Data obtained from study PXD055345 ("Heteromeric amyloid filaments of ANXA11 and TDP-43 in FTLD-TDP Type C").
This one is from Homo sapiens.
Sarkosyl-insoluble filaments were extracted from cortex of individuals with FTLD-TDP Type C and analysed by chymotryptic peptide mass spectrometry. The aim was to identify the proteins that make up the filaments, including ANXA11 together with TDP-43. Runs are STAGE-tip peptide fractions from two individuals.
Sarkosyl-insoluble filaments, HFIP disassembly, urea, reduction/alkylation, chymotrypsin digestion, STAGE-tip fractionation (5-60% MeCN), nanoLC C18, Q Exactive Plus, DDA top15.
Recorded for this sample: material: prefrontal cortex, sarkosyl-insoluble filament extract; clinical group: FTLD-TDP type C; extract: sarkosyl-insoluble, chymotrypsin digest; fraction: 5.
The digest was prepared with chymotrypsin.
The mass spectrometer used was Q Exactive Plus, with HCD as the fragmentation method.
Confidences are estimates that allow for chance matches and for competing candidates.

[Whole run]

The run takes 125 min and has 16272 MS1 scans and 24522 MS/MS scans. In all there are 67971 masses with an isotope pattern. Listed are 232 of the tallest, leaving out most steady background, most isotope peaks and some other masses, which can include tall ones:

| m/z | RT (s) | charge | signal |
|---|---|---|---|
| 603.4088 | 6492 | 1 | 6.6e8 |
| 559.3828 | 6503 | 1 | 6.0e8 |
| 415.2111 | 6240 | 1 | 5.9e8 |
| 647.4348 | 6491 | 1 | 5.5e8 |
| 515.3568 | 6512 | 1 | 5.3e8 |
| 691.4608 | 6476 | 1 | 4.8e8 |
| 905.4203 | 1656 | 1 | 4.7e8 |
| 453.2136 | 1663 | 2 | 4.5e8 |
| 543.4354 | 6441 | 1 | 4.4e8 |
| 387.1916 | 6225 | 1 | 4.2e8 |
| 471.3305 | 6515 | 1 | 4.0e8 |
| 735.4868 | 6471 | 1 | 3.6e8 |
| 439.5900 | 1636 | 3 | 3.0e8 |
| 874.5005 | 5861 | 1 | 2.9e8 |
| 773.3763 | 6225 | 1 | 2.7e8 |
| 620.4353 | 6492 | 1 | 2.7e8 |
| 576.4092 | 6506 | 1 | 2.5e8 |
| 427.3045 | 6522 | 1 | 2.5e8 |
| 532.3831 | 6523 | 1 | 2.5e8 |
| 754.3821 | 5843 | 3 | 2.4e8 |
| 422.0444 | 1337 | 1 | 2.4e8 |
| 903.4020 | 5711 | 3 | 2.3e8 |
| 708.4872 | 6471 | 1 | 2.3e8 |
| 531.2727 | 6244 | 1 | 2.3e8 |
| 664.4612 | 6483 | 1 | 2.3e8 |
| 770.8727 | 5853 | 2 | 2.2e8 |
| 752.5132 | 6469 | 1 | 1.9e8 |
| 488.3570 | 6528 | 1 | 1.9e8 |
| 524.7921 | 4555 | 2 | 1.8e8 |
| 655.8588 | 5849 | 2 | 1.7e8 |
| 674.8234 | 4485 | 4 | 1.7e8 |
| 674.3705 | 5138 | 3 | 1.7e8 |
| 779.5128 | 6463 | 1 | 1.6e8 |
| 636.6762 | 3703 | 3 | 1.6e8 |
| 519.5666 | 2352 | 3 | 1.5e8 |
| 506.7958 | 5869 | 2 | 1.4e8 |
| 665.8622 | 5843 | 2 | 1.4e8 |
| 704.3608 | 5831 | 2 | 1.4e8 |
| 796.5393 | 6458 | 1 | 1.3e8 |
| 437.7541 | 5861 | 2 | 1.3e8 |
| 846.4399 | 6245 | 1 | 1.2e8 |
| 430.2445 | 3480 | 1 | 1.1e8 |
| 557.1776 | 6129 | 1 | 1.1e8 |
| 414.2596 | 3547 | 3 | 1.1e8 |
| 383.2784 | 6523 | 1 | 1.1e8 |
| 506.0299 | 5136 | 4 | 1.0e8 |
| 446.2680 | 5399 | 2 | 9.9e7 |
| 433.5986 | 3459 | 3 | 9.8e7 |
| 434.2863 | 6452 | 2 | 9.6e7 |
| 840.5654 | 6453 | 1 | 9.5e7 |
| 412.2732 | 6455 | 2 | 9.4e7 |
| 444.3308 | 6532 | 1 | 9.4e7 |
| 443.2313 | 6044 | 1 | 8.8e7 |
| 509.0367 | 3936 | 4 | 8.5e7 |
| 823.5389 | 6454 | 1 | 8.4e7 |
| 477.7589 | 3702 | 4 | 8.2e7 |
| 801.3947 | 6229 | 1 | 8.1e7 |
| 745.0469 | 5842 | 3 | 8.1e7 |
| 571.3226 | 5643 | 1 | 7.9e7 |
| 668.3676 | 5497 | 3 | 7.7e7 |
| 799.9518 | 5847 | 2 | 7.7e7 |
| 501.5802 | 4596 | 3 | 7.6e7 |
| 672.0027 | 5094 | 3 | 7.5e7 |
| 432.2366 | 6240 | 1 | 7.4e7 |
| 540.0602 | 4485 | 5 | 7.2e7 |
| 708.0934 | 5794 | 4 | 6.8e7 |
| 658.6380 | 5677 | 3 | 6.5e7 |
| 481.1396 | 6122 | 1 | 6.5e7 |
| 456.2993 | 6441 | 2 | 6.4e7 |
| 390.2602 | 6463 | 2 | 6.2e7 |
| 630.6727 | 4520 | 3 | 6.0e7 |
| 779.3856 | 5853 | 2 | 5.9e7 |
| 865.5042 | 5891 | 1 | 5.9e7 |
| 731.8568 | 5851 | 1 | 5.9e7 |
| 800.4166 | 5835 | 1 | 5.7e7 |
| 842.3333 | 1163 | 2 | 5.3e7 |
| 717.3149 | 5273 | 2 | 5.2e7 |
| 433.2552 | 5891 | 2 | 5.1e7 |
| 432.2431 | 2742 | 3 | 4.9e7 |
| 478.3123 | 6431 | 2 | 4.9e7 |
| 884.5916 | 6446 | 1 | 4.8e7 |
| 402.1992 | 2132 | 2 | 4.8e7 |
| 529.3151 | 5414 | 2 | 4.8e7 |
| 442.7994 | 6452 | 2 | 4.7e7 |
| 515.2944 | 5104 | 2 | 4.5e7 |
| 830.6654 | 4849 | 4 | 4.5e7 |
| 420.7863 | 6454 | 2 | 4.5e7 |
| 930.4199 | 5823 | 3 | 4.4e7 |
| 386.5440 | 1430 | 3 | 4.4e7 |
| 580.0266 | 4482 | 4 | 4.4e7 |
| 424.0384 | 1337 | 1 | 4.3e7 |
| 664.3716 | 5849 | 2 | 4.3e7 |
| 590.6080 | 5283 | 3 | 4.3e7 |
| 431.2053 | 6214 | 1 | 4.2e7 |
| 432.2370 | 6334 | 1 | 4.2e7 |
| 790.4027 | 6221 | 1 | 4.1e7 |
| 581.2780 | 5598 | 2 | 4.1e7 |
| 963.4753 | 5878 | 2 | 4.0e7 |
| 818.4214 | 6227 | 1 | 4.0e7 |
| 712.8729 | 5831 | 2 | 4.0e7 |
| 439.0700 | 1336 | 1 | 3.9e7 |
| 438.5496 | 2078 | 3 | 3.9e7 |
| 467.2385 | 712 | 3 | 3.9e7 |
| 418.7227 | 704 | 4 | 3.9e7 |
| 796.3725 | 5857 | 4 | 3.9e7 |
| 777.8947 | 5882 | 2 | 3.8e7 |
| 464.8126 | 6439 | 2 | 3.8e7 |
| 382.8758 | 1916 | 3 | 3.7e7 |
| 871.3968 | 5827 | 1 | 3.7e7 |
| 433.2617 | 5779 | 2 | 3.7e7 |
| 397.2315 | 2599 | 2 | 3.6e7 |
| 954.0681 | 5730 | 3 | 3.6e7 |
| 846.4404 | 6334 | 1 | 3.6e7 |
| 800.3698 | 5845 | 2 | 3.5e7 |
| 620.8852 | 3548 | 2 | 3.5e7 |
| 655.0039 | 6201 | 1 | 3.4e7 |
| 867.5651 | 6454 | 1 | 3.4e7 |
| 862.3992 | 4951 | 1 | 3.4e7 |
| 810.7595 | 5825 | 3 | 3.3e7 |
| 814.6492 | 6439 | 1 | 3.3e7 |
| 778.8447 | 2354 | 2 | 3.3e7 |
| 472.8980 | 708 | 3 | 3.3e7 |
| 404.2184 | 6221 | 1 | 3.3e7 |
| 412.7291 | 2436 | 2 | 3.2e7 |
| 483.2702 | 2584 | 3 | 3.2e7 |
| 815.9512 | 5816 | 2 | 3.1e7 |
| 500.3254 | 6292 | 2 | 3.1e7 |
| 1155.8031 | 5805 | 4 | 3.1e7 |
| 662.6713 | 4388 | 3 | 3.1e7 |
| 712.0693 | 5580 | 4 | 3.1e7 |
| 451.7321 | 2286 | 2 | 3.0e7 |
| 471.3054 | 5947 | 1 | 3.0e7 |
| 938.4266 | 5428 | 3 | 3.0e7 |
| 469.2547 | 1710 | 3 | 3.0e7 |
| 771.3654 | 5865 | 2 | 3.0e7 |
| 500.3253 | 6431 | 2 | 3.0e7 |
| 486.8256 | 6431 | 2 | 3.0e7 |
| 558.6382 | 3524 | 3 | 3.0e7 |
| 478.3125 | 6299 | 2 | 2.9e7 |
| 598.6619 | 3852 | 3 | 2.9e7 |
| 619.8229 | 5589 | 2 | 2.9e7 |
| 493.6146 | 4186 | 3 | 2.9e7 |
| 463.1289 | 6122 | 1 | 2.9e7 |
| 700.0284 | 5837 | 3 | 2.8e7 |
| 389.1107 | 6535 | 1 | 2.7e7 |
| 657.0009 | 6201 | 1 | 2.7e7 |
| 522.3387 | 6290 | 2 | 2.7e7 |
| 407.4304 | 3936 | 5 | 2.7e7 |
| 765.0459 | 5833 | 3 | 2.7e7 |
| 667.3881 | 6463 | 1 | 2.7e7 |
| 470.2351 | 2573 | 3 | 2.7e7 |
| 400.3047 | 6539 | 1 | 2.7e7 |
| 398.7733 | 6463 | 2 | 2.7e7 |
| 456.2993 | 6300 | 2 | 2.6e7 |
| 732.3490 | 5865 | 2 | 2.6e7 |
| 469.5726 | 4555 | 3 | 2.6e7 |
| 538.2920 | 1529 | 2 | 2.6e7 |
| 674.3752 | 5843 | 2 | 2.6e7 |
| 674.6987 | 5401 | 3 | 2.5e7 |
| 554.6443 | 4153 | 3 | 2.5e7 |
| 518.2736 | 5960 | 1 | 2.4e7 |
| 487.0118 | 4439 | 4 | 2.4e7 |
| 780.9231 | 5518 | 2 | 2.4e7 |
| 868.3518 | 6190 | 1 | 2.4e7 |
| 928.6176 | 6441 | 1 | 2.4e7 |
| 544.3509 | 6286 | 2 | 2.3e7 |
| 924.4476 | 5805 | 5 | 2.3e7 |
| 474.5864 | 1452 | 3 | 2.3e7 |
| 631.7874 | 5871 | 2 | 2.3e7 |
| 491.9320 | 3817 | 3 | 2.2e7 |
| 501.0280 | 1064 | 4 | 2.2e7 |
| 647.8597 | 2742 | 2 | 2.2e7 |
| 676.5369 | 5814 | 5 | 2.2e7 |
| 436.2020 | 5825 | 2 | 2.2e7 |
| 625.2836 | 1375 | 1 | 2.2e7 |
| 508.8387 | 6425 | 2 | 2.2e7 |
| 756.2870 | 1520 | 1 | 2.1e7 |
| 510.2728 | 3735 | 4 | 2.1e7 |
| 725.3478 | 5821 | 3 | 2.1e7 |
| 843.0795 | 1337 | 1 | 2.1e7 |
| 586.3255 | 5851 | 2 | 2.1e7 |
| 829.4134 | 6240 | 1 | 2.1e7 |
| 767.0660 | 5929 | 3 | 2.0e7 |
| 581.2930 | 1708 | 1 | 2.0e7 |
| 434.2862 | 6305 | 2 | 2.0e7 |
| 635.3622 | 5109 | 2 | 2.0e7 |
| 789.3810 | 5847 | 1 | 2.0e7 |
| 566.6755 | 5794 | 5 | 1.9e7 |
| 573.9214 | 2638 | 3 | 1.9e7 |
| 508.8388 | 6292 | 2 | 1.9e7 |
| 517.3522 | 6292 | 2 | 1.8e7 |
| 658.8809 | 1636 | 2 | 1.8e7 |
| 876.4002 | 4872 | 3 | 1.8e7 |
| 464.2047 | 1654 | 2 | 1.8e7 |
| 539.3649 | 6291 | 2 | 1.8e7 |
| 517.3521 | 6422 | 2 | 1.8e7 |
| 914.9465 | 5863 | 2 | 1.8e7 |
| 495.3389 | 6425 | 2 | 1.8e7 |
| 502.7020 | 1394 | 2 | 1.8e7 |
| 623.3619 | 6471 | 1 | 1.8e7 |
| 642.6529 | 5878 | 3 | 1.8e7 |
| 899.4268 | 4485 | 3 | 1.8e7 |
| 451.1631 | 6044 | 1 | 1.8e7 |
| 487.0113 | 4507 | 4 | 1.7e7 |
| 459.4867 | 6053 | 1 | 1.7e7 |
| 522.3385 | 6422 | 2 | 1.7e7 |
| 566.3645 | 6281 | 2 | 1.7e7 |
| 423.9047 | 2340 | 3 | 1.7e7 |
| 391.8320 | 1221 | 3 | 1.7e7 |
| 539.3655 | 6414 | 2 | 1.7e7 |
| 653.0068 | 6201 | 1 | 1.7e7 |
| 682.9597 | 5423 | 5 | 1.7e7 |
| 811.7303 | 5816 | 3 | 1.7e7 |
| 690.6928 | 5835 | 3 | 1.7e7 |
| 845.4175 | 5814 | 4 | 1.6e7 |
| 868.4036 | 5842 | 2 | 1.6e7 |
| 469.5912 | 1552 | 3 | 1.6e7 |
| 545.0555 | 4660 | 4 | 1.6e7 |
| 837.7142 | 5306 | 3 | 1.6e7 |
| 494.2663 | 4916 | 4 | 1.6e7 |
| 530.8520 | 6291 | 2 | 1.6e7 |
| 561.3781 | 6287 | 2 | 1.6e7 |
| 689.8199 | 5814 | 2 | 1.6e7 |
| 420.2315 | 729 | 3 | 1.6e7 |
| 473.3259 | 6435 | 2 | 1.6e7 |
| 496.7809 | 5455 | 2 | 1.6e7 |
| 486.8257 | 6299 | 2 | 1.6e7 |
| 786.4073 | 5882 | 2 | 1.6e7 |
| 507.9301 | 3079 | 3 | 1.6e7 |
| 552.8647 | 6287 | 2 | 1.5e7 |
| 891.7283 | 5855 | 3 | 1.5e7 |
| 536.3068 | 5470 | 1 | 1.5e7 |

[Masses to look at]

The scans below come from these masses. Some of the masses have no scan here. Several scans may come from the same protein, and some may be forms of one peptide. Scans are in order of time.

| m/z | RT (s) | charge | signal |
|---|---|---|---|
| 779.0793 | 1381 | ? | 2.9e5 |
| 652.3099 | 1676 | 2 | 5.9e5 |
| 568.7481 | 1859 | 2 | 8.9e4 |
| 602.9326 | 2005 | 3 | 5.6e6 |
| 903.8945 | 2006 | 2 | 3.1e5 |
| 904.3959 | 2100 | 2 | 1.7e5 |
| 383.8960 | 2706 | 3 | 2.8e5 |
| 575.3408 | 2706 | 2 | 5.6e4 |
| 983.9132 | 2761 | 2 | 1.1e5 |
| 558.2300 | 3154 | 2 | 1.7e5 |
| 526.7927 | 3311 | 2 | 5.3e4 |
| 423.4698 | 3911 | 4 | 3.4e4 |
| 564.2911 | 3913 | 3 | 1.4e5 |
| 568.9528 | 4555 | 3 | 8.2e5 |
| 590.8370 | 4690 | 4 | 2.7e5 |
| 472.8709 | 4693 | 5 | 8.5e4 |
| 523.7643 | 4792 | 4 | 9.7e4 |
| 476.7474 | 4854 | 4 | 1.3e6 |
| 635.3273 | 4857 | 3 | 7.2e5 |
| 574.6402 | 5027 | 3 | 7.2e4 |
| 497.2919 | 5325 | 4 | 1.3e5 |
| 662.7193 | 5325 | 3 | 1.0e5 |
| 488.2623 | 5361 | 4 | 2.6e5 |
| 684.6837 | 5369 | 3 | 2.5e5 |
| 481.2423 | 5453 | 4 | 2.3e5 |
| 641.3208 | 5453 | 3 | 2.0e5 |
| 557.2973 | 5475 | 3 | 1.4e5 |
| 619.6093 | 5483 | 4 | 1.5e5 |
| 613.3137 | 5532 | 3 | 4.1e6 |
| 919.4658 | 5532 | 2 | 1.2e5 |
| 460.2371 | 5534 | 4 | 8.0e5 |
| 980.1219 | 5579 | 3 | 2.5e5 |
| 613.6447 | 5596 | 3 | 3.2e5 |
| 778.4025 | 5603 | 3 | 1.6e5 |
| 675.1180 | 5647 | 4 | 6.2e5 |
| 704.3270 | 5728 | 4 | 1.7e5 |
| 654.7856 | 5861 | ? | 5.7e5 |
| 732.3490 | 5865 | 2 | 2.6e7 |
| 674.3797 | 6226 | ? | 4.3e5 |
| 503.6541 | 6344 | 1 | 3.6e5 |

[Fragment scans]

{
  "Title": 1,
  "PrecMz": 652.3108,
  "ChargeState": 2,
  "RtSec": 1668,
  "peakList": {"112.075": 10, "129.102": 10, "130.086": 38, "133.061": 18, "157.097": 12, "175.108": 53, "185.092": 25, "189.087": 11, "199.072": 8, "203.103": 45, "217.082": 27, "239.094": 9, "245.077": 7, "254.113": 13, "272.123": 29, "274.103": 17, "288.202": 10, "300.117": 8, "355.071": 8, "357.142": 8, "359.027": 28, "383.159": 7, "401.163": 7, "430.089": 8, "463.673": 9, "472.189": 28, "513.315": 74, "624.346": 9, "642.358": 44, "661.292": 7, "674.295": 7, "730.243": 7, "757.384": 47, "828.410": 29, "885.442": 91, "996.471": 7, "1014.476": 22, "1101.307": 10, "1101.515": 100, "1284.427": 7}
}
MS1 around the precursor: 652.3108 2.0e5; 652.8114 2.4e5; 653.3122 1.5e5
Peak labels: 288.202 (y2), 513.315 (y4), 642.358 (y5), 757.384 (y6), 885.442 (y8), 1014.476 (y9), 1101.515 (y10), 203.103 (b2), 624.346 (y5-H2O), 996.471 (y9-H2O), 185.092 (b2-H2O), 272.123 (b3-H2O), 401.163 (b4-H2O), 175.108 (a2), 189.087 (int TS), 199.072 (int SE-H2O), 217.082 (int SE), 245.077 (int DE), 274.103 (int SEG)
Best candidate: TTSEGADEPQRL
Confidence in the match: very strong, 99%
Next best: n/a
Protein: Galactokinase (GALK1, P51570)

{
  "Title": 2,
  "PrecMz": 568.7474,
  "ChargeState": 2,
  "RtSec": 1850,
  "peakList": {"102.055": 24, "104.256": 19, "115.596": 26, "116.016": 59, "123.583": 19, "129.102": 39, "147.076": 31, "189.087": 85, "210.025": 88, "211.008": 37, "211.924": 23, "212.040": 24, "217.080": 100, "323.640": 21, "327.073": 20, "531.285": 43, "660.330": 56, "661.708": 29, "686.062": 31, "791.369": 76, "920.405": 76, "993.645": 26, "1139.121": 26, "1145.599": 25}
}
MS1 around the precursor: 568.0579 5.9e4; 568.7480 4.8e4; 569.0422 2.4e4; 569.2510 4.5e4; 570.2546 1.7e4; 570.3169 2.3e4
Peak labels: 147.076 (y1), 531.285 (y4), 660.330 (y5), 791.369 (y6), 920.405 (y7), 217.080 (b2), 189.087 (a2), 102.055 (imm. E)
Best candidate: SEEMEDRLQ
Confidence in the match: very strong, 99%
Next best: n/a
Protein: Ribonuclease inhibitor (RNH1, P13489)

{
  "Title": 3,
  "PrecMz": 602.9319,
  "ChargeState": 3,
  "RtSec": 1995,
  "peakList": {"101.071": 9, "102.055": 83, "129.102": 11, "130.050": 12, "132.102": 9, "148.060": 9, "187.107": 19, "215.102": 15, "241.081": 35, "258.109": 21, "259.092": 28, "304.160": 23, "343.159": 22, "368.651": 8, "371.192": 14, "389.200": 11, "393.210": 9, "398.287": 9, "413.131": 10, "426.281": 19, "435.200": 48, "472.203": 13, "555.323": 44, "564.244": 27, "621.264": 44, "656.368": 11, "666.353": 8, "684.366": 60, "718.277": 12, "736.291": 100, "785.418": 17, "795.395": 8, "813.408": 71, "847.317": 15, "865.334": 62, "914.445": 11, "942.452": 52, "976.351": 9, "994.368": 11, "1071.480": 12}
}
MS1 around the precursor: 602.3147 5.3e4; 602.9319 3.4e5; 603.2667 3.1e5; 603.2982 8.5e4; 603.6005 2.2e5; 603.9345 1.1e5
Peak labels: 148.060 (y1), 304.160 (y2), 435.200 (y3), 564.244 (y4), 621.264 (y5), 736.291 (y6), 368.651 (y6++), 865.334 (y7), 994.368 (y8), 426.281 (b4), 555.323 (b5), 684.366 (b6), 813.408 (b7), 942.452 (b8), 130.050 (y1-H2O), 718.277 (y6-H2O), 847.317 (y7-H2O), 666.353 (b6-H2O), 795.395 (b7-H2O), 398.287 (a4), 656.368 (a6), 785.418 (a7), 241.081 (int EE-H2O), 259.092 (int EE), 102.055 (imm. E)
Best candidate: IRGVEEEEEDGEMRE
Confidence in the match: very strong, 99%
Next best: n/a
Protein: Small nuclear ribonucleoprotein F (SNRPF, P62306)

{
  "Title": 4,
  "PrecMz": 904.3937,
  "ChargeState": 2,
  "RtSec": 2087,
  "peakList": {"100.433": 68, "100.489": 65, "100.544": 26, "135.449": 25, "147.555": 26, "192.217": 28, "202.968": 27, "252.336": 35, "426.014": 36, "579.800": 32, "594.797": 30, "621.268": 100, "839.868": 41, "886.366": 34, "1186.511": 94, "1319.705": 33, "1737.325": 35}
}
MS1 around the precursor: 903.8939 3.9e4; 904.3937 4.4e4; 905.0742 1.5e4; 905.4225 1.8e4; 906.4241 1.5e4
Peak labels: 621.268 (y5), 1186.511 (b10)
Best candidate: IRGVEEEEEDGEMRE via the M+1 peak
Confidence in the match: weak, 60%
Next best: n/a
Protein: Small nuclear ribonucleoprotein F (SNRPF, P62306), if the peptide is right

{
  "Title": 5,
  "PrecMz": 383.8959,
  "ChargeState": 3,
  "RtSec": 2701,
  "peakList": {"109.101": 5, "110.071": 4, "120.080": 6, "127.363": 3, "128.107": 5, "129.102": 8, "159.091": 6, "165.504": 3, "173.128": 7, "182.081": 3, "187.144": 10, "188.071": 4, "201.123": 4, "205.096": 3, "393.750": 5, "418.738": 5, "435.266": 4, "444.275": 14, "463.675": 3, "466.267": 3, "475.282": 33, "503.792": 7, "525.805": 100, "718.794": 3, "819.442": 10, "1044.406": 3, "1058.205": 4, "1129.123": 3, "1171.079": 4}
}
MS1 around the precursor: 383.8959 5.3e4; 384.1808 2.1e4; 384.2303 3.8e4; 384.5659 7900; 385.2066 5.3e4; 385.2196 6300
Peak labels: 182.081 (y1), 418.738 (y7++), 475.282 (y8++), 525.805 (y9++), 201.123 (b2), 435.266 (b8++), 819.442 (y7-NH3), 173.128 (a2)
Best candidate: VTISRGRVVY
Confidence in the match: very strong, 98%
Next best: n/a
Protein: Dihydropyrimidinase-related protein 5 (DPYSL5, Q9BPU6)

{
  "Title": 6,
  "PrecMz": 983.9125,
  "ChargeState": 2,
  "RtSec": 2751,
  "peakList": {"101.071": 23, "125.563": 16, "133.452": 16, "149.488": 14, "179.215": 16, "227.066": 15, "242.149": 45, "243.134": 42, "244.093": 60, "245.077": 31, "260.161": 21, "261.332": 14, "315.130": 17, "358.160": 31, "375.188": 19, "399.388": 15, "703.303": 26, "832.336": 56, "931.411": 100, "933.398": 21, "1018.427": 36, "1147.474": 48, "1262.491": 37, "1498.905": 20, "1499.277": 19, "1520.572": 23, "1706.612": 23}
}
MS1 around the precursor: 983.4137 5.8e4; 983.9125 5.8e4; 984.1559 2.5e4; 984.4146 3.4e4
Peak labels: 260.161 (y2), 375.188 (y3), 703.303 (b7), 832.336 (b8), 931.411 (b9), 1018.427 (b10), 1147.474 (b11), 1262.491 (b12), 1520.572 (b14), 242.149 (y2-H2O), 243.134 (y2-NH3), 358.160 (y3-NH3), 227.066 (int DE-H2O), 244.093 (int DQ), 245.077 (int DE), 101.071 (imm. Q)
Best candidate: SSAARDDEVSEDEEADQL via the M+1 peak
Confidence in the match: very strong, 99%
Next best: n/a
Protein: Peroxisomal leader peptide-processing protease (TYSND1, Q2T9J0)

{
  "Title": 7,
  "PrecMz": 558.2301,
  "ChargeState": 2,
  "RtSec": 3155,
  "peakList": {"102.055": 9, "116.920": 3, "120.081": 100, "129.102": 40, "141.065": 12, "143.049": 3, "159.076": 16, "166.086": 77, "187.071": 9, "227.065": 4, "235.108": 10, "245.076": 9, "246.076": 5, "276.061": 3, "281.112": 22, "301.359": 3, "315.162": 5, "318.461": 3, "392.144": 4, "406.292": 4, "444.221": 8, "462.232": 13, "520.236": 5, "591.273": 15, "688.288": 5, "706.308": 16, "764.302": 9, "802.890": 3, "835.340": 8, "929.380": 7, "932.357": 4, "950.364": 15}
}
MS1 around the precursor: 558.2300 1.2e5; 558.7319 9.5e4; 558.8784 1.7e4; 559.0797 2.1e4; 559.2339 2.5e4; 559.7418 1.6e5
Peak labels: 166.086 (y1), 281.112 (y2), 929.380 (y7), 187.071 (b2), 315.162 (b3), 462.232 (b4), 591.273 (b5), 706.308 (b6), 835.340 (b7), 950.364 (b8), 392.144 (y3-H2O), 444.221 (b4-H2O), 688.288 (b6-H2O), 932.357 (b8-H2O), 159.076 (a2), 227.065 (int ED-H2O), 245.076 (int ED), 520.236 (int KFED), 102.055 (imm. E), 120.081 (imm. F)
Best candidate: GEKFEDEN[+0.9840]F
Confidence in the match: very strong, 99%
Next best: n/a
Protein: Peptidyl-prolyl cis-trans isomerase A (PPIA, P62937) (or a close relative)

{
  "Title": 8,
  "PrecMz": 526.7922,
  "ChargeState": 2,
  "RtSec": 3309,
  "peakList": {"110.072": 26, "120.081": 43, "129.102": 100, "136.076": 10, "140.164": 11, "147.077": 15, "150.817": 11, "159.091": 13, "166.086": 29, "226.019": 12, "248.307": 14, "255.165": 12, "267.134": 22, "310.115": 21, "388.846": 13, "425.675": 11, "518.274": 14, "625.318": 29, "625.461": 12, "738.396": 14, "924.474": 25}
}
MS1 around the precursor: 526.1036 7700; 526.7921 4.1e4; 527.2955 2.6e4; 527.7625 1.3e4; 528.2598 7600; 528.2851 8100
Peak labels: 166.086 (y1), 267.134 (y2), 625.318 (y5), 738.396 (y6), 924.474 (y7), 518.274 (parent-NH3++), 120.081 (imm. F), 159.091 (imm. W)
Best candidate: KWLKTETF
Confidence in the match: very strong, 99%
Next best: n/a
Protein: Carboxypeptidase M (CPM, P14384)

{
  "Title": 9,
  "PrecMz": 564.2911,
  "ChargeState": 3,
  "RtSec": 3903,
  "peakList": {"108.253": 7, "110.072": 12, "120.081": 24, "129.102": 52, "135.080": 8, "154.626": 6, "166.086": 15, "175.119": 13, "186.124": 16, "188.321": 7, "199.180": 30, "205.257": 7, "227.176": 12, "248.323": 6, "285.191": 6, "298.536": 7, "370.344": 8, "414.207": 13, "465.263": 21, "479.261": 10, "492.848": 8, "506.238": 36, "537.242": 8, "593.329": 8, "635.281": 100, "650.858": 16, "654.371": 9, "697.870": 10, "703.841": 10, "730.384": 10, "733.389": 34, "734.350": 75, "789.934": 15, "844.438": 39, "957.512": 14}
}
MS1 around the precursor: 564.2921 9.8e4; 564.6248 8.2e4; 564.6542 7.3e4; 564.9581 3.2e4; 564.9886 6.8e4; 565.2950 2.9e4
Peak labels: 175.119 (y1), 506.238 (y4), 635.281 (y5), 734.350 (y6), 703.841 (y12++), 186.124 (b2), 285.191 (b3), 730.384 (b7), 844.438 (b8), 957.512 (b9), 479.261 (b9++), 414.207 (b8-NH3++)
Best candidate: GKVKEGMNIVEAMER
Confidence in the match: very strong, 99%
Next best: n/a
Protein: Peptidyl-prolyl cis-trans isomerase A (PPIA, P62937)

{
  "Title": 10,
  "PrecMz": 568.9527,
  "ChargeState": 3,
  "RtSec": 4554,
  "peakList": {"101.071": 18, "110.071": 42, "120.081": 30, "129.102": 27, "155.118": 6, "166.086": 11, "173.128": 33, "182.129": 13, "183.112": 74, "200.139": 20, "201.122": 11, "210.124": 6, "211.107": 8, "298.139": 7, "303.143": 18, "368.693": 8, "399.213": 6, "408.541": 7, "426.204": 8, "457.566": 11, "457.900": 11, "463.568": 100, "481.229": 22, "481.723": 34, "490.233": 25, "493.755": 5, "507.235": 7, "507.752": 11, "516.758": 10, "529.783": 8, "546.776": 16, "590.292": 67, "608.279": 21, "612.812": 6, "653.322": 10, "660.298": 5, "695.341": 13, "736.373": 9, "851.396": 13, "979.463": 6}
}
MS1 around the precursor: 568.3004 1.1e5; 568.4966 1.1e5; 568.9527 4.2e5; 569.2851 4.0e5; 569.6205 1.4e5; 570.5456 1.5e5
Peak labels: none
Best candidate: unassigned

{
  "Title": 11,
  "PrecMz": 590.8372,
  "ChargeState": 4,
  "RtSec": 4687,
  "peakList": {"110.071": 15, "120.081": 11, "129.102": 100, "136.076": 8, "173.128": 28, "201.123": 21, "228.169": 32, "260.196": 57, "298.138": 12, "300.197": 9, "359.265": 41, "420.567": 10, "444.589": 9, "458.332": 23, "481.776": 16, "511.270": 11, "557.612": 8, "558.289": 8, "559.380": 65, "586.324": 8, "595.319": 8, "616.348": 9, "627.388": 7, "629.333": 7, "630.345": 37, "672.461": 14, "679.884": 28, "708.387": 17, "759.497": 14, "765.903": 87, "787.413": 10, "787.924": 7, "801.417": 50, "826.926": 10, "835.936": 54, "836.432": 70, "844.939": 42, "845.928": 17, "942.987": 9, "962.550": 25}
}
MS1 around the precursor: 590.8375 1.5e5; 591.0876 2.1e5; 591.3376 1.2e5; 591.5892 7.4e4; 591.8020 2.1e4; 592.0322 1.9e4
Peak labels: 260.196 (y2), 359.265 (y3), 458.332 (y4), 559.380 (y5), 672.461 (y6), 759.497 (y7), 627.388 (b6), 962.550 (b9), 481.776 (b9++), 630.345 (b12++), 420.567 (b12+++), 679.884 (b13++), 708.387 (b14++), 765.903 (b15++), 801.417 (b16++), 844.939 (b17++), 835.936 (b17-H2O++), 836.432 (b17-NH3++), 173.128 (int SL-CO), 201.123 (int SL), 228.169 (int VK), 298.138 (int PEA), 110.071 (imm. H)
Best candidate: KGRVSVPTHPEAVGDASLTVVKL
Confidence in the match: very strong, 99%
Next best: n/a
Protein: Versican core protein (VCAN, P13611)

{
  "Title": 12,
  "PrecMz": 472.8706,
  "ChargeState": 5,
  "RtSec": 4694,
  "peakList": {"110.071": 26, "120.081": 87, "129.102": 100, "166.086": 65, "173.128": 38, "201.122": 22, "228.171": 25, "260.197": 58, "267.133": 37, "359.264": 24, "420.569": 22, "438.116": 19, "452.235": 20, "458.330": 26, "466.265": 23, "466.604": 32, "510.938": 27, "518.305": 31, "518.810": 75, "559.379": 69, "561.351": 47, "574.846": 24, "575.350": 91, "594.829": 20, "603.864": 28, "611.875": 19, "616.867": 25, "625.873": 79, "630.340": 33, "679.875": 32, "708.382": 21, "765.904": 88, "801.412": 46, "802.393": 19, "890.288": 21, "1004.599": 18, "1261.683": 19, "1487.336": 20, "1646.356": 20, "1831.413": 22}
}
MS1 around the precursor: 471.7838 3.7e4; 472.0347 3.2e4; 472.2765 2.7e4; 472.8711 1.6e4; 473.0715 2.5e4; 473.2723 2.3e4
The same neutral mass as scan 11, in a different charge state and at about the same time. Shared peaks include that scan's b13++, b14++, b15++, b16++, y2, y3, y4 and y5.
Peak labels: 260.197 (y2), 359.264 (y3), 458.330 (y4), 559.379 (y5), 594.829 (b11++), 630.340 (b12++), 420.569 (b12+++), 679.875 (b13++), 708.382 (b14++), 765.904 (b15++), 510.938 (b15+++), 801.412 (b16++), 110.071 (imm. H)
Best candidate: KGRVSVPTHPEAVGDASLTVVKL
Confidence in the match: strong, 90%
Next best: n/a
Protein: Versican core protein (VCAN, P13611)

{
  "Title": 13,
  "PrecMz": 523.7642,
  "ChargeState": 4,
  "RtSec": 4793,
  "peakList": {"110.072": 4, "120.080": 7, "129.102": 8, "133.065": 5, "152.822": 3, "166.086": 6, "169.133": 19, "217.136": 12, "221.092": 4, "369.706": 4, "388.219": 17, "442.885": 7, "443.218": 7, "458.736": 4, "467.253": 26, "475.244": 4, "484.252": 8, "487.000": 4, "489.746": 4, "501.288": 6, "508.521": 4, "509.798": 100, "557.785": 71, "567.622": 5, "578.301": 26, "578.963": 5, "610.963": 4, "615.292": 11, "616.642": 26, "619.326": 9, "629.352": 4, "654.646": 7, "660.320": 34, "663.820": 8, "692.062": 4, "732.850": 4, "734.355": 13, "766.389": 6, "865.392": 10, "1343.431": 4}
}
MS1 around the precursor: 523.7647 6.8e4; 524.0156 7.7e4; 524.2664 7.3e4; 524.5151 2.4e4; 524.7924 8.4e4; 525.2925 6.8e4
Peak labels: 166.086 (y1), 484.252 (y8++), 557.785 (y9++), 615.292 (y10++), 663.820 (y11++), 442.885 (y11+++), 578.301 (y14+++), 616.642 (y15+++), 660.320 (y16+++), 629.352 (b5), 766.389 (b6), 489.746 (b8++), 475.244 (y8-H2O++), 217.136 (a2), 110.072 (imm. H), 120.080 (imm. F), 443.218 (y11+++ M+1)
Best candidate: LMDLRHPDFRESSRVSF
Confidence in the match: very strong, 99%
Next best: n/a
Protein: Isoform 2 of Syntaxin-binding protein 1 (STXBP1, P61764-2)

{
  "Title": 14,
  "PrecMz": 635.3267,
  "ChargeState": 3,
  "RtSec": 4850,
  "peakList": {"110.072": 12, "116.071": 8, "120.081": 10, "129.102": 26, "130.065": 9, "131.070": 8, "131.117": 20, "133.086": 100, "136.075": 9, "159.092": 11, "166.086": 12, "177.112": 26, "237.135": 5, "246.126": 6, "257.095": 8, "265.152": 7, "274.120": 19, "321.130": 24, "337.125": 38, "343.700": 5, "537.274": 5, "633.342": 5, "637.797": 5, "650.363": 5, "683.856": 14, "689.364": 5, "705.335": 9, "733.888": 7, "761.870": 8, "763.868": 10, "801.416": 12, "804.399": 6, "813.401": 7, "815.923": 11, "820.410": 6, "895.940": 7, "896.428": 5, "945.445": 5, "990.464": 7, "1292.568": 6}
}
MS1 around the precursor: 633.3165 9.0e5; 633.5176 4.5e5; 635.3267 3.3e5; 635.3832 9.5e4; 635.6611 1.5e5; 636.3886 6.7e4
Peak labels: 166.086 (y1), 265.152 (y2), 343.700 (y6++), 801.416 (y7), 815.923 (y14++), 895.940 (y15++), 274.120 (b2), 990.464 (b8), 820.410 (b14++), 761.870 (b13-H2O++), 246.126 (a2), 110.072 (imm. H), 120.081 (imm. F), 159.092 (imm. W)
Best candidate: IC[+57.0215]TAKTEWLDGKHVVF
Confidence in the match: very strong, 99%
Next best: n/a
Protein: Peptidyl-prolyl cis-trans isomerase A (PPIA, P62937)

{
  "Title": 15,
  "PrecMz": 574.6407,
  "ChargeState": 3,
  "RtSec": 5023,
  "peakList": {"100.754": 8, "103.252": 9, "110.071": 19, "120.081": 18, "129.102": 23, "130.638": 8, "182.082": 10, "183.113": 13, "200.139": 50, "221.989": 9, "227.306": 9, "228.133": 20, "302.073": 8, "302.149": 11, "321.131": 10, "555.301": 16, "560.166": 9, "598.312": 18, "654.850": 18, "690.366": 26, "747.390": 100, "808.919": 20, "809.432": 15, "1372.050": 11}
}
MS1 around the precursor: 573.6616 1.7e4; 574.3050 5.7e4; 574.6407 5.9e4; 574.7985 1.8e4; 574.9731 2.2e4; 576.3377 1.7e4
Peak labels: 302.149 (y2), 555.301 (y4), 598.312 (y9++), 654.850 (y10++), 690.366 (y11++), 747.390 (y12++), 228.133 (b2), 200.139 (a2)
Best candidate: NLNAINRC[+57.0215]PLPRPW via the M+1 peak
Confidence in the match: strong, 90%
Next best: n/a
Protein: Fructose-bisphosphate aldolase C (ALDOC, P09972)

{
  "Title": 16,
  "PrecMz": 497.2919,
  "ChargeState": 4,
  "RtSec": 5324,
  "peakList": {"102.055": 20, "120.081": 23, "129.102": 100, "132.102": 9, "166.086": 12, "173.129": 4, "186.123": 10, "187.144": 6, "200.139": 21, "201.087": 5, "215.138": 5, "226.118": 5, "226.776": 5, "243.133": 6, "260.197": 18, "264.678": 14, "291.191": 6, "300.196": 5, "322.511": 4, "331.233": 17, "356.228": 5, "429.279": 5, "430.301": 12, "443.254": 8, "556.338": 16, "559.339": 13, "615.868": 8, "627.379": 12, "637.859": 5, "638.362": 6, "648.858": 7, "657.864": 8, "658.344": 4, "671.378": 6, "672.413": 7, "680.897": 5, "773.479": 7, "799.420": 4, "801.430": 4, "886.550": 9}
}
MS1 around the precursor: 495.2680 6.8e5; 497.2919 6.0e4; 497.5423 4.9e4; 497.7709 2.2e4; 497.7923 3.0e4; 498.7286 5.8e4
Peak labels: 132.102 (y1), 260.197 (y2), 331.233 (y3), 430.301 (y4), 559.339 (y5), 773.479 (y7), 886.550 (y8), 615.868 (y11++), 356.228 (b4), 443.254 (b5), 556.338 (b6), 627.379 (b7), 657.864 (b13++), 671.378 (y12-H2O++), 648.858 (b13-H2O++), 129.102 (a2), 186.123 (int GK), 187.144 (int IT-CO), 200.139 (int KA), 201.087 (int AE), 215.138 (int IT), 243.133 (int LE), 102.055 (imm. E)
Best candidate: VGKASLAETDKITLEVAKL
Confidence in the match: very strong, 99%
Next best: n/a
Protein: V-type proton ATPase catalytic subunit A (ATP6V1A, P38606)

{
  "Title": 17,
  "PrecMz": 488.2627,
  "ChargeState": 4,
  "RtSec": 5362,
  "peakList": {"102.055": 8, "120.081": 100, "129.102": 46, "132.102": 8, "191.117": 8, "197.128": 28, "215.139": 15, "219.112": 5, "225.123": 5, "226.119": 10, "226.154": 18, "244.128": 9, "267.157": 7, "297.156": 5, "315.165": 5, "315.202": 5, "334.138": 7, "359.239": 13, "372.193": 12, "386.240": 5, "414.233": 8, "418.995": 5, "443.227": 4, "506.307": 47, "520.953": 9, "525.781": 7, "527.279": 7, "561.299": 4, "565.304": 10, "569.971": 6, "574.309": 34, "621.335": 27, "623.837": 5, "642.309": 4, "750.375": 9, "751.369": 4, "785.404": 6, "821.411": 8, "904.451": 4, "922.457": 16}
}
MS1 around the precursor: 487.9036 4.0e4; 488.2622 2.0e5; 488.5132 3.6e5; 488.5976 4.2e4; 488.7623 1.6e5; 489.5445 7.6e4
Peak labels: 132.102 (y1), 359.239 (y3), 506.307 (y4), 621.335 (y5), 750.375 (y6), 821.411 (y7), 922.457 (y8), 525.781 (y9++), 574.309 (y10++), 623.837 (y11++), 520.953 (y14+++), 569.971 (y15+++), 904.451 (y8-H2O), 565.304 (y10-H2O++), 225.123 (b2-H2O), 372.193 (b3-H2O), 443.227 (b4-H2O), 102.055 (a1), 215.139 (a2), 191.117 (int FA-CO), 197.128 (int VP), 219.112 (int FA), 226.154 (int PK), 244.128 (int DK), 315.165 (int ADK), 334.138 (int FAD), 414.233 (int ADKV), 527.279 (int PKTAE), 642.309 (int PKTAEN[+0.9840]), 120.081 (imm. F)
Best candidate: ELFADKVPKTAEN[+0.9840]FRAL
Confidence in the match: very strong, 99%
Next best: n/a
Protein: Peptidyl-prolyl cis-trans isomerase A (PPIA, P62937)

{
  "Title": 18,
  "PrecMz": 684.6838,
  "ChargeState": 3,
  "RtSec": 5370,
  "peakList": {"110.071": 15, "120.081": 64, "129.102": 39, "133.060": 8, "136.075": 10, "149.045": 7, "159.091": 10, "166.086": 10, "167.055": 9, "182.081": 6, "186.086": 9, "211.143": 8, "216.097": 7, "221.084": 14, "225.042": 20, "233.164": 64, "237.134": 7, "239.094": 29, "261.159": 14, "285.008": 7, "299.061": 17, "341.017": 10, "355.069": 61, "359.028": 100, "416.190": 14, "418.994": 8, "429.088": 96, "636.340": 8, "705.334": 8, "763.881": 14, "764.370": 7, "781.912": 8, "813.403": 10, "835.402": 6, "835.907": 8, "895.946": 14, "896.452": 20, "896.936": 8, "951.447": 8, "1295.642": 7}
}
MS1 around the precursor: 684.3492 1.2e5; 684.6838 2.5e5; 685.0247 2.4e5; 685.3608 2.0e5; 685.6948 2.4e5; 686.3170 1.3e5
Peak labels: 166.086 (y1), 895.946 (y15++), 261.159 (b2), 951.447 (b8), 835.402 (b14-H2O++), 835.907 (b14-NH3++), 233.164 (a2), 110.071 (imm. H), 120.081 (imm. F), 159.091 (imm. W), 896.452 (y15++ M+1)
Best candidate: FIC[+57.0215]TAKTEWLDGKHVVF via the M+1 peak
Confidence in the match: weak, 45%
Next best: n/a
Protein: Peptidyl-prolyl cis-trans isomerase A (PPIA, P62937), if the peptide is right

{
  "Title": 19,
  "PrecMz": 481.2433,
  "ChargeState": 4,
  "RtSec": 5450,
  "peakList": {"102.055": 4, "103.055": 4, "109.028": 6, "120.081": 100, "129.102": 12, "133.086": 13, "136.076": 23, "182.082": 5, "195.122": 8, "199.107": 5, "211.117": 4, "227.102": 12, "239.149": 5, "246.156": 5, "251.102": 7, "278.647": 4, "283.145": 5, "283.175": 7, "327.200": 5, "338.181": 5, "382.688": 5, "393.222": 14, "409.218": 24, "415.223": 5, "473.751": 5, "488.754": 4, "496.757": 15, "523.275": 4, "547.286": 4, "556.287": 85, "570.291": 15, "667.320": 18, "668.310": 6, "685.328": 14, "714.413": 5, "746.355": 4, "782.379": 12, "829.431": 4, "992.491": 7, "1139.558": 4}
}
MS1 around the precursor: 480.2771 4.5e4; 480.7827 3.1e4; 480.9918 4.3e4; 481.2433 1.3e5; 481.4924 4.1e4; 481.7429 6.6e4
Peak labels: 182.082 (y1), 338.181 (y2), 409.218 (y3), 556.287 (y4), 278.647 (y4++), 685.328 (y5), 782.379 (y6), 714.413 (b7), 829.431 (b8), 415.223 (b8++), 992.491 (b9), 496.757 (b9++), 1139.558 (b10), 570.291 (b10++), 667.320 (y5-H2O), 668.310 (y5-NH3), 382.688 (y6-H2O++), 239.149 (b3-H2O), 120.081 (b3-H2O++), 199.107 (int PE-CO), 227.102 (int PE), 102.055 (imm. E), 136.076 (imm. Y)
Best candidate: AGKSKIEDYFPEFARY via the M+1 peak
Confidence in the match: very strong, 99%
Next best: n/a
Protein: Guanine nucleotide-binding protein G(s) subunit alpha isoforms short (GNAS, P63092)

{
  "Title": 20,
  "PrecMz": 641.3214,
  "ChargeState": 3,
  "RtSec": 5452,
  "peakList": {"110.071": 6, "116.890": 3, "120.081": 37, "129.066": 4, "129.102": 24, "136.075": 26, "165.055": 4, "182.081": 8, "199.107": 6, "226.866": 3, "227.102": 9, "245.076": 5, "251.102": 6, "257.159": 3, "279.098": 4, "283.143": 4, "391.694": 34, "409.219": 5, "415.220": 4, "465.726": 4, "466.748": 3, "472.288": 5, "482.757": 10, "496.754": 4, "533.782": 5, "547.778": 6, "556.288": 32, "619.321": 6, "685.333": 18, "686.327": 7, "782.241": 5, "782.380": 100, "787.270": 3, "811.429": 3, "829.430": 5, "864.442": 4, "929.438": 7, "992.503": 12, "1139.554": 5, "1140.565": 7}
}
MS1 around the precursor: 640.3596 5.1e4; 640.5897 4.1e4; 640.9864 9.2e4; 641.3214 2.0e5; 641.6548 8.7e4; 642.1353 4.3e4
Peak labels: 182.081 (y1), 409.219 (y3), 556.288 (y4), 685.333 (y5), 782.380 (y6), 391.694 (y6++), 929.438 (y7), 129.066 (b2), 257.159 (b3), 472.288 (b5), 829.430 (b8), 415.220 (b8++), 992.503 (b9), 496.754 (b9++), 1139.554 (b10), 120.081 (b3-H2O++), 811.429 (b8-H2O), 199.107 (int PE-CO), 227.102 (int PE), 245.076 (int ED), 251.102 (int DY-CO), 279.098 (int DY), 136.075 (imm. Y), 1140.565 (b10 M+1)
Best candidate: AGKSKIEDYFPEFARY via the M+1 peak
Confidence in the match: very strong, 99%
Next best: n/a
Protein: Guanine nucleotide-binding protein G(s) subunit alpha isoforms short (GNAS, P63092)

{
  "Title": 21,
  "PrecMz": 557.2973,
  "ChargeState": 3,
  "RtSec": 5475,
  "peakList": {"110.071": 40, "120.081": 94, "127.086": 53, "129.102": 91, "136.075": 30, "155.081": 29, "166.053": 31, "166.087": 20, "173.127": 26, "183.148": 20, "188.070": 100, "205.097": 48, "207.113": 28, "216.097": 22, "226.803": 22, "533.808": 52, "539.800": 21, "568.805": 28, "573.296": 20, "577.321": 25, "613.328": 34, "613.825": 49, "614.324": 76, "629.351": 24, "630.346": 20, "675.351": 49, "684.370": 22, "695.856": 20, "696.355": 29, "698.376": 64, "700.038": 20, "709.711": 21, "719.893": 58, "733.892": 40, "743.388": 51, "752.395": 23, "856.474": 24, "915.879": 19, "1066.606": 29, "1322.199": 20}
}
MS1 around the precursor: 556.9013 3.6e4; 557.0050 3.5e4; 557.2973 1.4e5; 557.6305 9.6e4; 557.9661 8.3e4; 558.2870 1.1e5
Peak labels: 166.087 (y1), 629.351 (y5), 743.388 (y6), 856.474 (y7), 1066.606 (y9), 533.808 (y9++), 577.321 (y10++), 155.081 (b2), 568.805 (y10-NH3++), 127.086 (a2), 110.071 (imm. H), 120.081 (imm. F)
Best candidate: GPTNFSPIINHVARF
Confidence in the match: very strong, 99%
Next best: n/a
Protein: Copine-3 (CPNE3, O75131)

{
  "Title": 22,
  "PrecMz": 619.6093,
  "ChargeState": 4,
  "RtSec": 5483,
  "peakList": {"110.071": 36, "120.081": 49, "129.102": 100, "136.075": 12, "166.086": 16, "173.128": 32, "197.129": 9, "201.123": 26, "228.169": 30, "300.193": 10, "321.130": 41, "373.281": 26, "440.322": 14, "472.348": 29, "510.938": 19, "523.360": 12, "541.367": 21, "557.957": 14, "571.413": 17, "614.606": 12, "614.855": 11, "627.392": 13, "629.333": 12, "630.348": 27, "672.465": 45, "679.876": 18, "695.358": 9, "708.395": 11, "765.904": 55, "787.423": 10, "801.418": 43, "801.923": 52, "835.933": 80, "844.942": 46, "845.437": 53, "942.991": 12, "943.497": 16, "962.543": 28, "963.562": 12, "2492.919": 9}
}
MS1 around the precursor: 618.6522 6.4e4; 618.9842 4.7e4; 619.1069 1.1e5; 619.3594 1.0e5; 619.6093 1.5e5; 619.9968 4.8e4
Peak labels: 373.281 (y3), 472.348 (y4), 571.413 (y5), 672.465 (y6), 627.392 (b6), 962.543 (b9), 630.348 (b12++), 679.876 (b13++), 708.395 (b14++), 765.904 (b15++), 510.938 (b15+++), 801.418 (b16++), 844.942 (b17++), 228.169 (y4-NH3++), 835.933 (b17-H2O++), 942.991 (b19-H2O++), 943.497 (b19-NH3++), 614.606 (parent-H2O++++), 614.855 (parent-NH3++++), 173.128 (int SL-CO), 197.129 (int VP), 201.123 (int SL), 300.193 (int TVV), 440.322 (int VVKL), 110.071 (imm. H), 801.923 (b16++ M+1), 845.437 (b17++ M+1)
Best candidate: KGRVSVPTHPEAVGDASLTVVKLL via the M+2 peak
Confidence in the match: very strong, 99%
Next best: n/a
Protein: Versican core protein (VCAN, P13611)

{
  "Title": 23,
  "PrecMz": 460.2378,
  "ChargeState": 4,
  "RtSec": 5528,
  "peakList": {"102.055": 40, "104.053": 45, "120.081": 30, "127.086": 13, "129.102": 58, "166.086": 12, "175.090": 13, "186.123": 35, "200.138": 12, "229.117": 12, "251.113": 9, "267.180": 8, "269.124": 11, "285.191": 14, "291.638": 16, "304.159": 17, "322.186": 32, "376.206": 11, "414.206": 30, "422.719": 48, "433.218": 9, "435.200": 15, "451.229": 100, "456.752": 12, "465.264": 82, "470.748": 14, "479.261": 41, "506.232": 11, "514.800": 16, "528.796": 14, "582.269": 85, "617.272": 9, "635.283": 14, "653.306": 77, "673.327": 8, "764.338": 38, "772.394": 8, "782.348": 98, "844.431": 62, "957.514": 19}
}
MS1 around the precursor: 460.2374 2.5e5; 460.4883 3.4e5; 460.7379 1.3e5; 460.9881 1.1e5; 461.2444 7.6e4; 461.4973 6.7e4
Against scan 9, this peptide measures about 147.07 Da heavier. Recurring here: that scan's b2, b3, b8, b9 and b9++. Shifted by that mass: scan 9's y1 to 322.186 (y2 here), y4 to 653.306 (y5 here), y5 to 782.348 (y6 here).
Peak labels: 166.086 (y1), 322.186 (y2), 451.229 (y3), 582.269 (y4), 291.638 (y4++), 653.306 (y5), 782.348 (y6), 186.123 (b2), 285.191 (b3), 844.431 (b8), 422.719 (b8++), 957.514 (b9), 479.261 (b9++), 528.796 (b10++), 433.218 (y3-H2O), 764.338 (y6-H2O), 267.180 (b3-H2O), 414.206 (b8-NH3++), 470.748 (b9-NH3++), 229.117 (int VE), 102.055 (imm. E), 104.053 (imm. M), 120.081 (imm. F)
Best candidate: GKVKEGMNIVEAMERF
Confidence in the match: very strong, 99%
Next best: n/a
Protein: Peptidyl-prolyl cis-trans isomerase A (PPIA, P62937)

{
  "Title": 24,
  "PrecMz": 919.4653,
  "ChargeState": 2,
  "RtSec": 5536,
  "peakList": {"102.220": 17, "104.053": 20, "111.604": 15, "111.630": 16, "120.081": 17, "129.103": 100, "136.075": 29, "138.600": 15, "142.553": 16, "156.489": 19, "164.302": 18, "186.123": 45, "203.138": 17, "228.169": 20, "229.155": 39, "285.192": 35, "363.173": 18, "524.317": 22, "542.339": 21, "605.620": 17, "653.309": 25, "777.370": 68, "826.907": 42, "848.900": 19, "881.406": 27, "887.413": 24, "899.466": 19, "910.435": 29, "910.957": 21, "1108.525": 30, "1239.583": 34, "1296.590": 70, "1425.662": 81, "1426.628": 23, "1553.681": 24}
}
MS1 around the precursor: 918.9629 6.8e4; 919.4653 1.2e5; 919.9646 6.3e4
The same neutral mass as scan 23, at another charge and at about the same time. Recurring here: scan 23's b2, b3 and y5.
Peak labels: 653.309 (y5), 881.406 (y7), 1108.525 (y9), 1239.583 (y10), 1296.590 (y11), 1425.662 (y12), 777.370 (y13++), 826.907 (y14++), 186.123 (b2), 285.192 (b3), 542.339 (b5), 524.317 (b5-H2O), 910.957 (parent-NH3++), 228.169 (int KV), 104.053 (imm. M), 120.081 (imm. F)
Best candidate: GKVKEGMNIVEAMERF
Confidence in the match: very strong, 99%
Next best: n/a
Protein: Peptidyl-prolyl cis-trans isomerase A (PPIA, P62937)

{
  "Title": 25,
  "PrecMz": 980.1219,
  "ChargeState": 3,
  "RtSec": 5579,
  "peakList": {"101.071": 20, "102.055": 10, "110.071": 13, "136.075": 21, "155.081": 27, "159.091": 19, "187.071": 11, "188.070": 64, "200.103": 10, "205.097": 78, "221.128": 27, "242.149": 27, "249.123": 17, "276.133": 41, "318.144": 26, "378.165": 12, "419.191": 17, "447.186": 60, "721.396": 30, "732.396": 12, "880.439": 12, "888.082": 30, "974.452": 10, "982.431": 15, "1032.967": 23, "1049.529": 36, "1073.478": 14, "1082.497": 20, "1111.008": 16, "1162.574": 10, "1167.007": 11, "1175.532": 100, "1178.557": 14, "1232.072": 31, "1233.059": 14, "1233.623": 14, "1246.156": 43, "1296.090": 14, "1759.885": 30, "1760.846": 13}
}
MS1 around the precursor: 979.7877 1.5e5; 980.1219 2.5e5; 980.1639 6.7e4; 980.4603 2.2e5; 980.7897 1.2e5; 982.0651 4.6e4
Peak labels: 205.097 (y1), 276.133 (y2), 249.123 (b2), 378.165 (b3), 1032.967 (b18++), 1082.497 (b19++), 1111.008 (b20++), 1175.532 (b21++), 1232.072 (b22++), 221.128 (a2), 187.071 (int DA), 200.103 (int QA), 242.149 (int LQ), 101.071 (imm. Q), 102.055 (imm. E), 159.091 (imm. W)
Best candidate: TFEEAAKEC[+57.0215]ENQDARLATVGELQAAW via the M+1 peak
Confidence in the match: moderate, 75%
Next best: TFEEAAKEC[+57.0215]ENQDARLATVGELQ[+0.9840]AAW - very weak, 15%
Protein: Versican core protein (VCAN, P13611)

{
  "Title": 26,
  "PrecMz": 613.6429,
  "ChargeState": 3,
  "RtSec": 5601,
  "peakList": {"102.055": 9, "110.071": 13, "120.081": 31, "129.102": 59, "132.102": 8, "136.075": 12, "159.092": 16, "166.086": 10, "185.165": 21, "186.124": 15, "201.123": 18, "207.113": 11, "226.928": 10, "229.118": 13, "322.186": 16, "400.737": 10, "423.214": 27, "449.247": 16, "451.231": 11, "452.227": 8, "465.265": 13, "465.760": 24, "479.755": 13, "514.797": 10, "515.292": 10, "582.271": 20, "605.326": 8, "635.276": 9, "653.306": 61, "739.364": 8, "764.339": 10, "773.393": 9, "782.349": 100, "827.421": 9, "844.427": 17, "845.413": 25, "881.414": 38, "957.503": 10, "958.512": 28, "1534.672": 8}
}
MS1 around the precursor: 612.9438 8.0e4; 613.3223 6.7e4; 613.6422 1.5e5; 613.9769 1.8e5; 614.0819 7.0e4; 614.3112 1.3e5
Against scan 23, the neutral mass is about 0.98 Da heavier. The peaks in common include scan 23's b2, y1, y2, y3, y4, y5 and y6. Shifted by that mass, divided by the ion's charge: that scan's b8 to 845.413, b8++ to 423.214, b9 to 958.512, b9++ to 479.755.
Peak labels: 166.086 (y1), 322.186 (y2), 451.231 (y3), 582.271 (y4), 653.306 (y5), 782.349 (y6), 881.414 (y7), 186.124 (b2), 845.413 (b8), 423.214 (b8++), 958.512 (b9), 479.755 (b9++), 764.339 (y6-H2O), 827.421 (b8-H2O), 201.123 (int N[+0.9840]I-CO), 229.118 (int N[+0.9840]I), 102.055 (imm. E), 120.081 (imm. F)
Best candidate: GKVKEGMN[+0.9840]IVEAMERF
Confidence in the match: strong, 85%
Next best: n/a
Protein: Peptidyl-prolyl cis-trans isomerase A (PPIA, P62937)

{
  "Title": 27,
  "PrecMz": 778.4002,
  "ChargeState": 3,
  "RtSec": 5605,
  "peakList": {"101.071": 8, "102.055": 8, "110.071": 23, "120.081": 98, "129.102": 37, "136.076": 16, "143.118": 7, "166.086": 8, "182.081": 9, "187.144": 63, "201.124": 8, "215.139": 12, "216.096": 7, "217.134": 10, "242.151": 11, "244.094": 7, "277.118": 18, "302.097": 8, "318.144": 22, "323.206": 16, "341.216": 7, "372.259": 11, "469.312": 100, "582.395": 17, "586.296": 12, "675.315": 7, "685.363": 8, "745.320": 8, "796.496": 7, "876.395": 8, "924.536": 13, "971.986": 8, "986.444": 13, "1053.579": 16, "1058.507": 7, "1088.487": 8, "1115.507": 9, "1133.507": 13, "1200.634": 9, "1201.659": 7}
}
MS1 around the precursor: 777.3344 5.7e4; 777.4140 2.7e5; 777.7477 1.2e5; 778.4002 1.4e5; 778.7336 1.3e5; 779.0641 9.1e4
Peak labels: 372.259 (y3), 469.312 (y4), 582.395 (y5), 924.536 (y8), 1053.579 (y9), 1200.634 (y10), 586.296 (b6), 685.363 (b7), 986.444 (b10), 1133.507 (b11), 129.102 (y1-H2O), 971.986 (y17-H2O++), 1115.507 (b11-H2O), 217.134 (a2), 277.118 (int FE), 302.097 (int N[+0.9840]EG), 323.206 (int PPK), 102.055 (imm. E), 120.081 (imm. F)
Best candidate: FPAGNVVN[+0.9840]EGFFEENVLPPKK
Confidence in the match: weak, 45%
Next best: FPAGNVVNEGFFEENVLPPKK via the M+1 peak - very weak, 35%
Protein: Golgi-associated plant pathogenesis-related protein 1 (GLIPR2, Q9H4G4), if the peptide is right

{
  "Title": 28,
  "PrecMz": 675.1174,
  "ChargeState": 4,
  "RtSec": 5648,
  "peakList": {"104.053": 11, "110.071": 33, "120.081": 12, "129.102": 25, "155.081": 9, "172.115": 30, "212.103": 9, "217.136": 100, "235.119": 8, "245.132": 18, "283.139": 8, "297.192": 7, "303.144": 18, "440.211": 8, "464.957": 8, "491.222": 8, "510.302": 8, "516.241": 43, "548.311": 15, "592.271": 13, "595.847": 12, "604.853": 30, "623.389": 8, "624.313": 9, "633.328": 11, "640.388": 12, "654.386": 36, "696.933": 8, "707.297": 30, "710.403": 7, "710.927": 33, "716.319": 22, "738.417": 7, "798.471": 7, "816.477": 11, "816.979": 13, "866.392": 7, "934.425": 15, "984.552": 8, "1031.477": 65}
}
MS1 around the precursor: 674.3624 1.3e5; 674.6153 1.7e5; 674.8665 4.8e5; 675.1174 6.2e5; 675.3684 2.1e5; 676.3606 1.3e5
Peak labels: 303.144 (y2), 491.222 (y4), 592.271 (y5), 707.297 (y6), 934.425 (y9), 1031.477 (y10), 516.241 (y10++), 245.132 (b2), 217.136 (a2), 155.081 (int PG), 212.103 (int PGG), 283.139 (int PGGA), 440.211 (int PGGID), 510.302 (int PGGAKV), 104.053 (imm. M), 110.071 (imm. H), 120.081 (imm. F)
Best candidate: MIPGGAKVIDATGKLVIPGGIDTSTHF via the M+2 peak
Confidence in the match: strong, 90%
Next best: n/a
Protein: Dihydropyrimidinase-related protein 5 (DPYSL5, Q9BPU6)

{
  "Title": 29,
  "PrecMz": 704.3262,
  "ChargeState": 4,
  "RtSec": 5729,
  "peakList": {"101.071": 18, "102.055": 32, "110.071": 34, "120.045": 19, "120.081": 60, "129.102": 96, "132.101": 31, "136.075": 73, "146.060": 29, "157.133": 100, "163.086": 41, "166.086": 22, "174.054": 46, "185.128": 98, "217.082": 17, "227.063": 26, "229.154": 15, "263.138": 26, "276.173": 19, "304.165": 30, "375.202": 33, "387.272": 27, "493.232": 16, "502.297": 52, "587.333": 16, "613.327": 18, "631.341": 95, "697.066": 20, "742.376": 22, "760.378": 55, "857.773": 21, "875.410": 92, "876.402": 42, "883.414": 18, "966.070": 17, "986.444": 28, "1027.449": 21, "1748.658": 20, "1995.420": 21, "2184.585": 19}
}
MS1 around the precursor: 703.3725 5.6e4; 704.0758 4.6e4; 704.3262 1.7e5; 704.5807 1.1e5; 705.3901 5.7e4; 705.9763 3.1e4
Peak labels: none
Best candidate: no reliable match

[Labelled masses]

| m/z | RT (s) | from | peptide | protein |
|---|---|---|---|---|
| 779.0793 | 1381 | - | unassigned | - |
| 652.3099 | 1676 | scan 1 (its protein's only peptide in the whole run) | TTSEGADEPQRL | GALK1 (rests on one peptide) |
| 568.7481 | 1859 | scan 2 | SEEMEDRLQ | RNH1 |
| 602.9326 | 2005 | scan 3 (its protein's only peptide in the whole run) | IRGVEEEEEDGEMRE | SNRPF (rests on one peptide) |
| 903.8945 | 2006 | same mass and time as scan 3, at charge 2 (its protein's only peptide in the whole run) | IRGVEEEEEDGEMRE | SNRPF (rests on one peptide) |
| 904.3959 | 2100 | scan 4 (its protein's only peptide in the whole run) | IRGVEEEEEDGEMRE via the M+1 peak (uncertain) | SNRPF, if the peptide is right (rests on one peptide) |
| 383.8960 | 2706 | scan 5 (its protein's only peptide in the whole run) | VTISRGRVVY | DPYSL5 (rests on one peptide) |
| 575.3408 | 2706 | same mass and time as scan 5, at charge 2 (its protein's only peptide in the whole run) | VTISRGRVVY | DPYSL5 (rests on one peptide) |
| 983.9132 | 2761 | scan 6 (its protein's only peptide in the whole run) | SSAARDDEVSEDEEADQL via the M+1 peak | TYSND1 (rests on one peptide) |
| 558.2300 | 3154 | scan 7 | GEKFEDEN[+0.9840]F | PPIA (or a close relative) |
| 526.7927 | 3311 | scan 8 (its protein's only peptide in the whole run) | KWLKTETF | CPM (rests on one peptide) |
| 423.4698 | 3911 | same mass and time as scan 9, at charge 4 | GKVKEGMNIVEAMER | PPIA |
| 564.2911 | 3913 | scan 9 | GKVKEGMNIVEAMER | PPIA |
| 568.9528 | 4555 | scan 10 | unassigned | - |
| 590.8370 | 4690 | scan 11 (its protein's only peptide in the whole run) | KGRVSVPTHPEAVGDASLTVVKL | VCAN (rests on one peptide) |
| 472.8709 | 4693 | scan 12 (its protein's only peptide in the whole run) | KGRVSVPTHPEAVGDASLTVVKL | VCAN (rests on one peptide) |
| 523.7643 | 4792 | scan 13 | LMDLRHPDFRESSRVSF | STXBP1 |
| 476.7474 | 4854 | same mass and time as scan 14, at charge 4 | IC[+57.0215]TAKTEWLDGKHVVF | PPIA |
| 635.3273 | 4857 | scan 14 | IC[+57.0215]TAKTEWLDGKHVVF | PPIA |
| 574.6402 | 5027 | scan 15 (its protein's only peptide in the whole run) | NLNAINRC[+57.0215]PLPRPW via the M+1 peak | ALDOC (rests on one peptide) |
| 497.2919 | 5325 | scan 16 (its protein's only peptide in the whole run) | VGKASLAETDKITLEVAKL | ATP6V1A (rests on one peptide) |
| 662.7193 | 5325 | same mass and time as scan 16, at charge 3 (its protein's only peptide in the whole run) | VGKASLAETDKITLEVAKL | ATP6V1A (rests on one peptide) |
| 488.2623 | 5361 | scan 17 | ELFADKVPKTAEN[+0.9840]FRAL | PPIA |
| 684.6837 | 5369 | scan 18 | FIC[+57.0215]TAKTEWLDGKHVVF via the M+1 peak (only a guess) | PPIA, if the peptide is right |
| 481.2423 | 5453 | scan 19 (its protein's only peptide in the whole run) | AGKSKIEDYFPEFARY via the M+1 peak | GNAS (rests on one peptide) |
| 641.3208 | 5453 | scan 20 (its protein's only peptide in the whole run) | AGKSKIEDYFPEFARY via the M+1 peak | GNAS (rests on one peptide) |
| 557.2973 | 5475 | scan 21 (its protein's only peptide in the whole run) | GPTNFSPIINHVARF | CPNE3 (rests on one peptide) |
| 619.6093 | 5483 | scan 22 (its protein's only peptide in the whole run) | KGRVSVPTHPEAVGDASLTVVKLL via the M+2 peak | VCAN (rests on one peptide) |
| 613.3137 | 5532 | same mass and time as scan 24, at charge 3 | GKVKEGMNIVEAMERF | PPIA |
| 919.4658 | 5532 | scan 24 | GKVKEGMNIVEAMERF | PPIA |
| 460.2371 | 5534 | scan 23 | GKVKEGMNIVEAMERF | PPIA |
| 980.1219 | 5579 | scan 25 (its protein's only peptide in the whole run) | TFEEAAKEC[+57.0215]ENQDARLATVGELQAAW via the M+1 peak (uncertain) | VCAN (rests on one peptide) |
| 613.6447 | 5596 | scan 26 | GKVKEGMN[+0.9840]IVEAMERF | PPIA |
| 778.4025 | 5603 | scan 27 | FPAGNVVN[+0.9840]EGFFEENVLPPKK (only a guess) | GLIPR2, if the peptide is right |
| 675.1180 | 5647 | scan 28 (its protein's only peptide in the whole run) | MIPGGAKVIDATGKLVIPGGIDTSTHF via the M+2 peak | DPYSL5 (rests on one peptide) |
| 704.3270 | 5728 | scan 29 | unassigned | - |
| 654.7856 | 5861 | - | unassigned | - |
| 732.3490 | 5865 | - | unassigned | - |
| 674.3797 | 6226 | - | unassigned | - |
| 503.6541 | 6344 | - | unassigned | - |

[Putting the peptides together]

- Scans 5 and 28: 2 peptides of Dihydropyrimidinase-related protein 5 (DPYSL5, Q9BPU6). These scans cover residues 43-69 and 438-447 of its 564 residues.
- Scans 7, 9, 14, 17, 23, 24 and 26: 5 peptides of Peptidyl-prolyl cis-trans isomerase A (PPIA, P62937). These scans cover residues 23-39, 80-88 and 114-145 of its 165 residues. 1 of the peptides could also come from a close relative. Scan 18 may belong here too.
- Scans 11, 12, 22 and 25: 3 peptides of Versican core protein (VCAN, P13611). These scans cover residues 98-121 and 262-287 of its 3396 residues.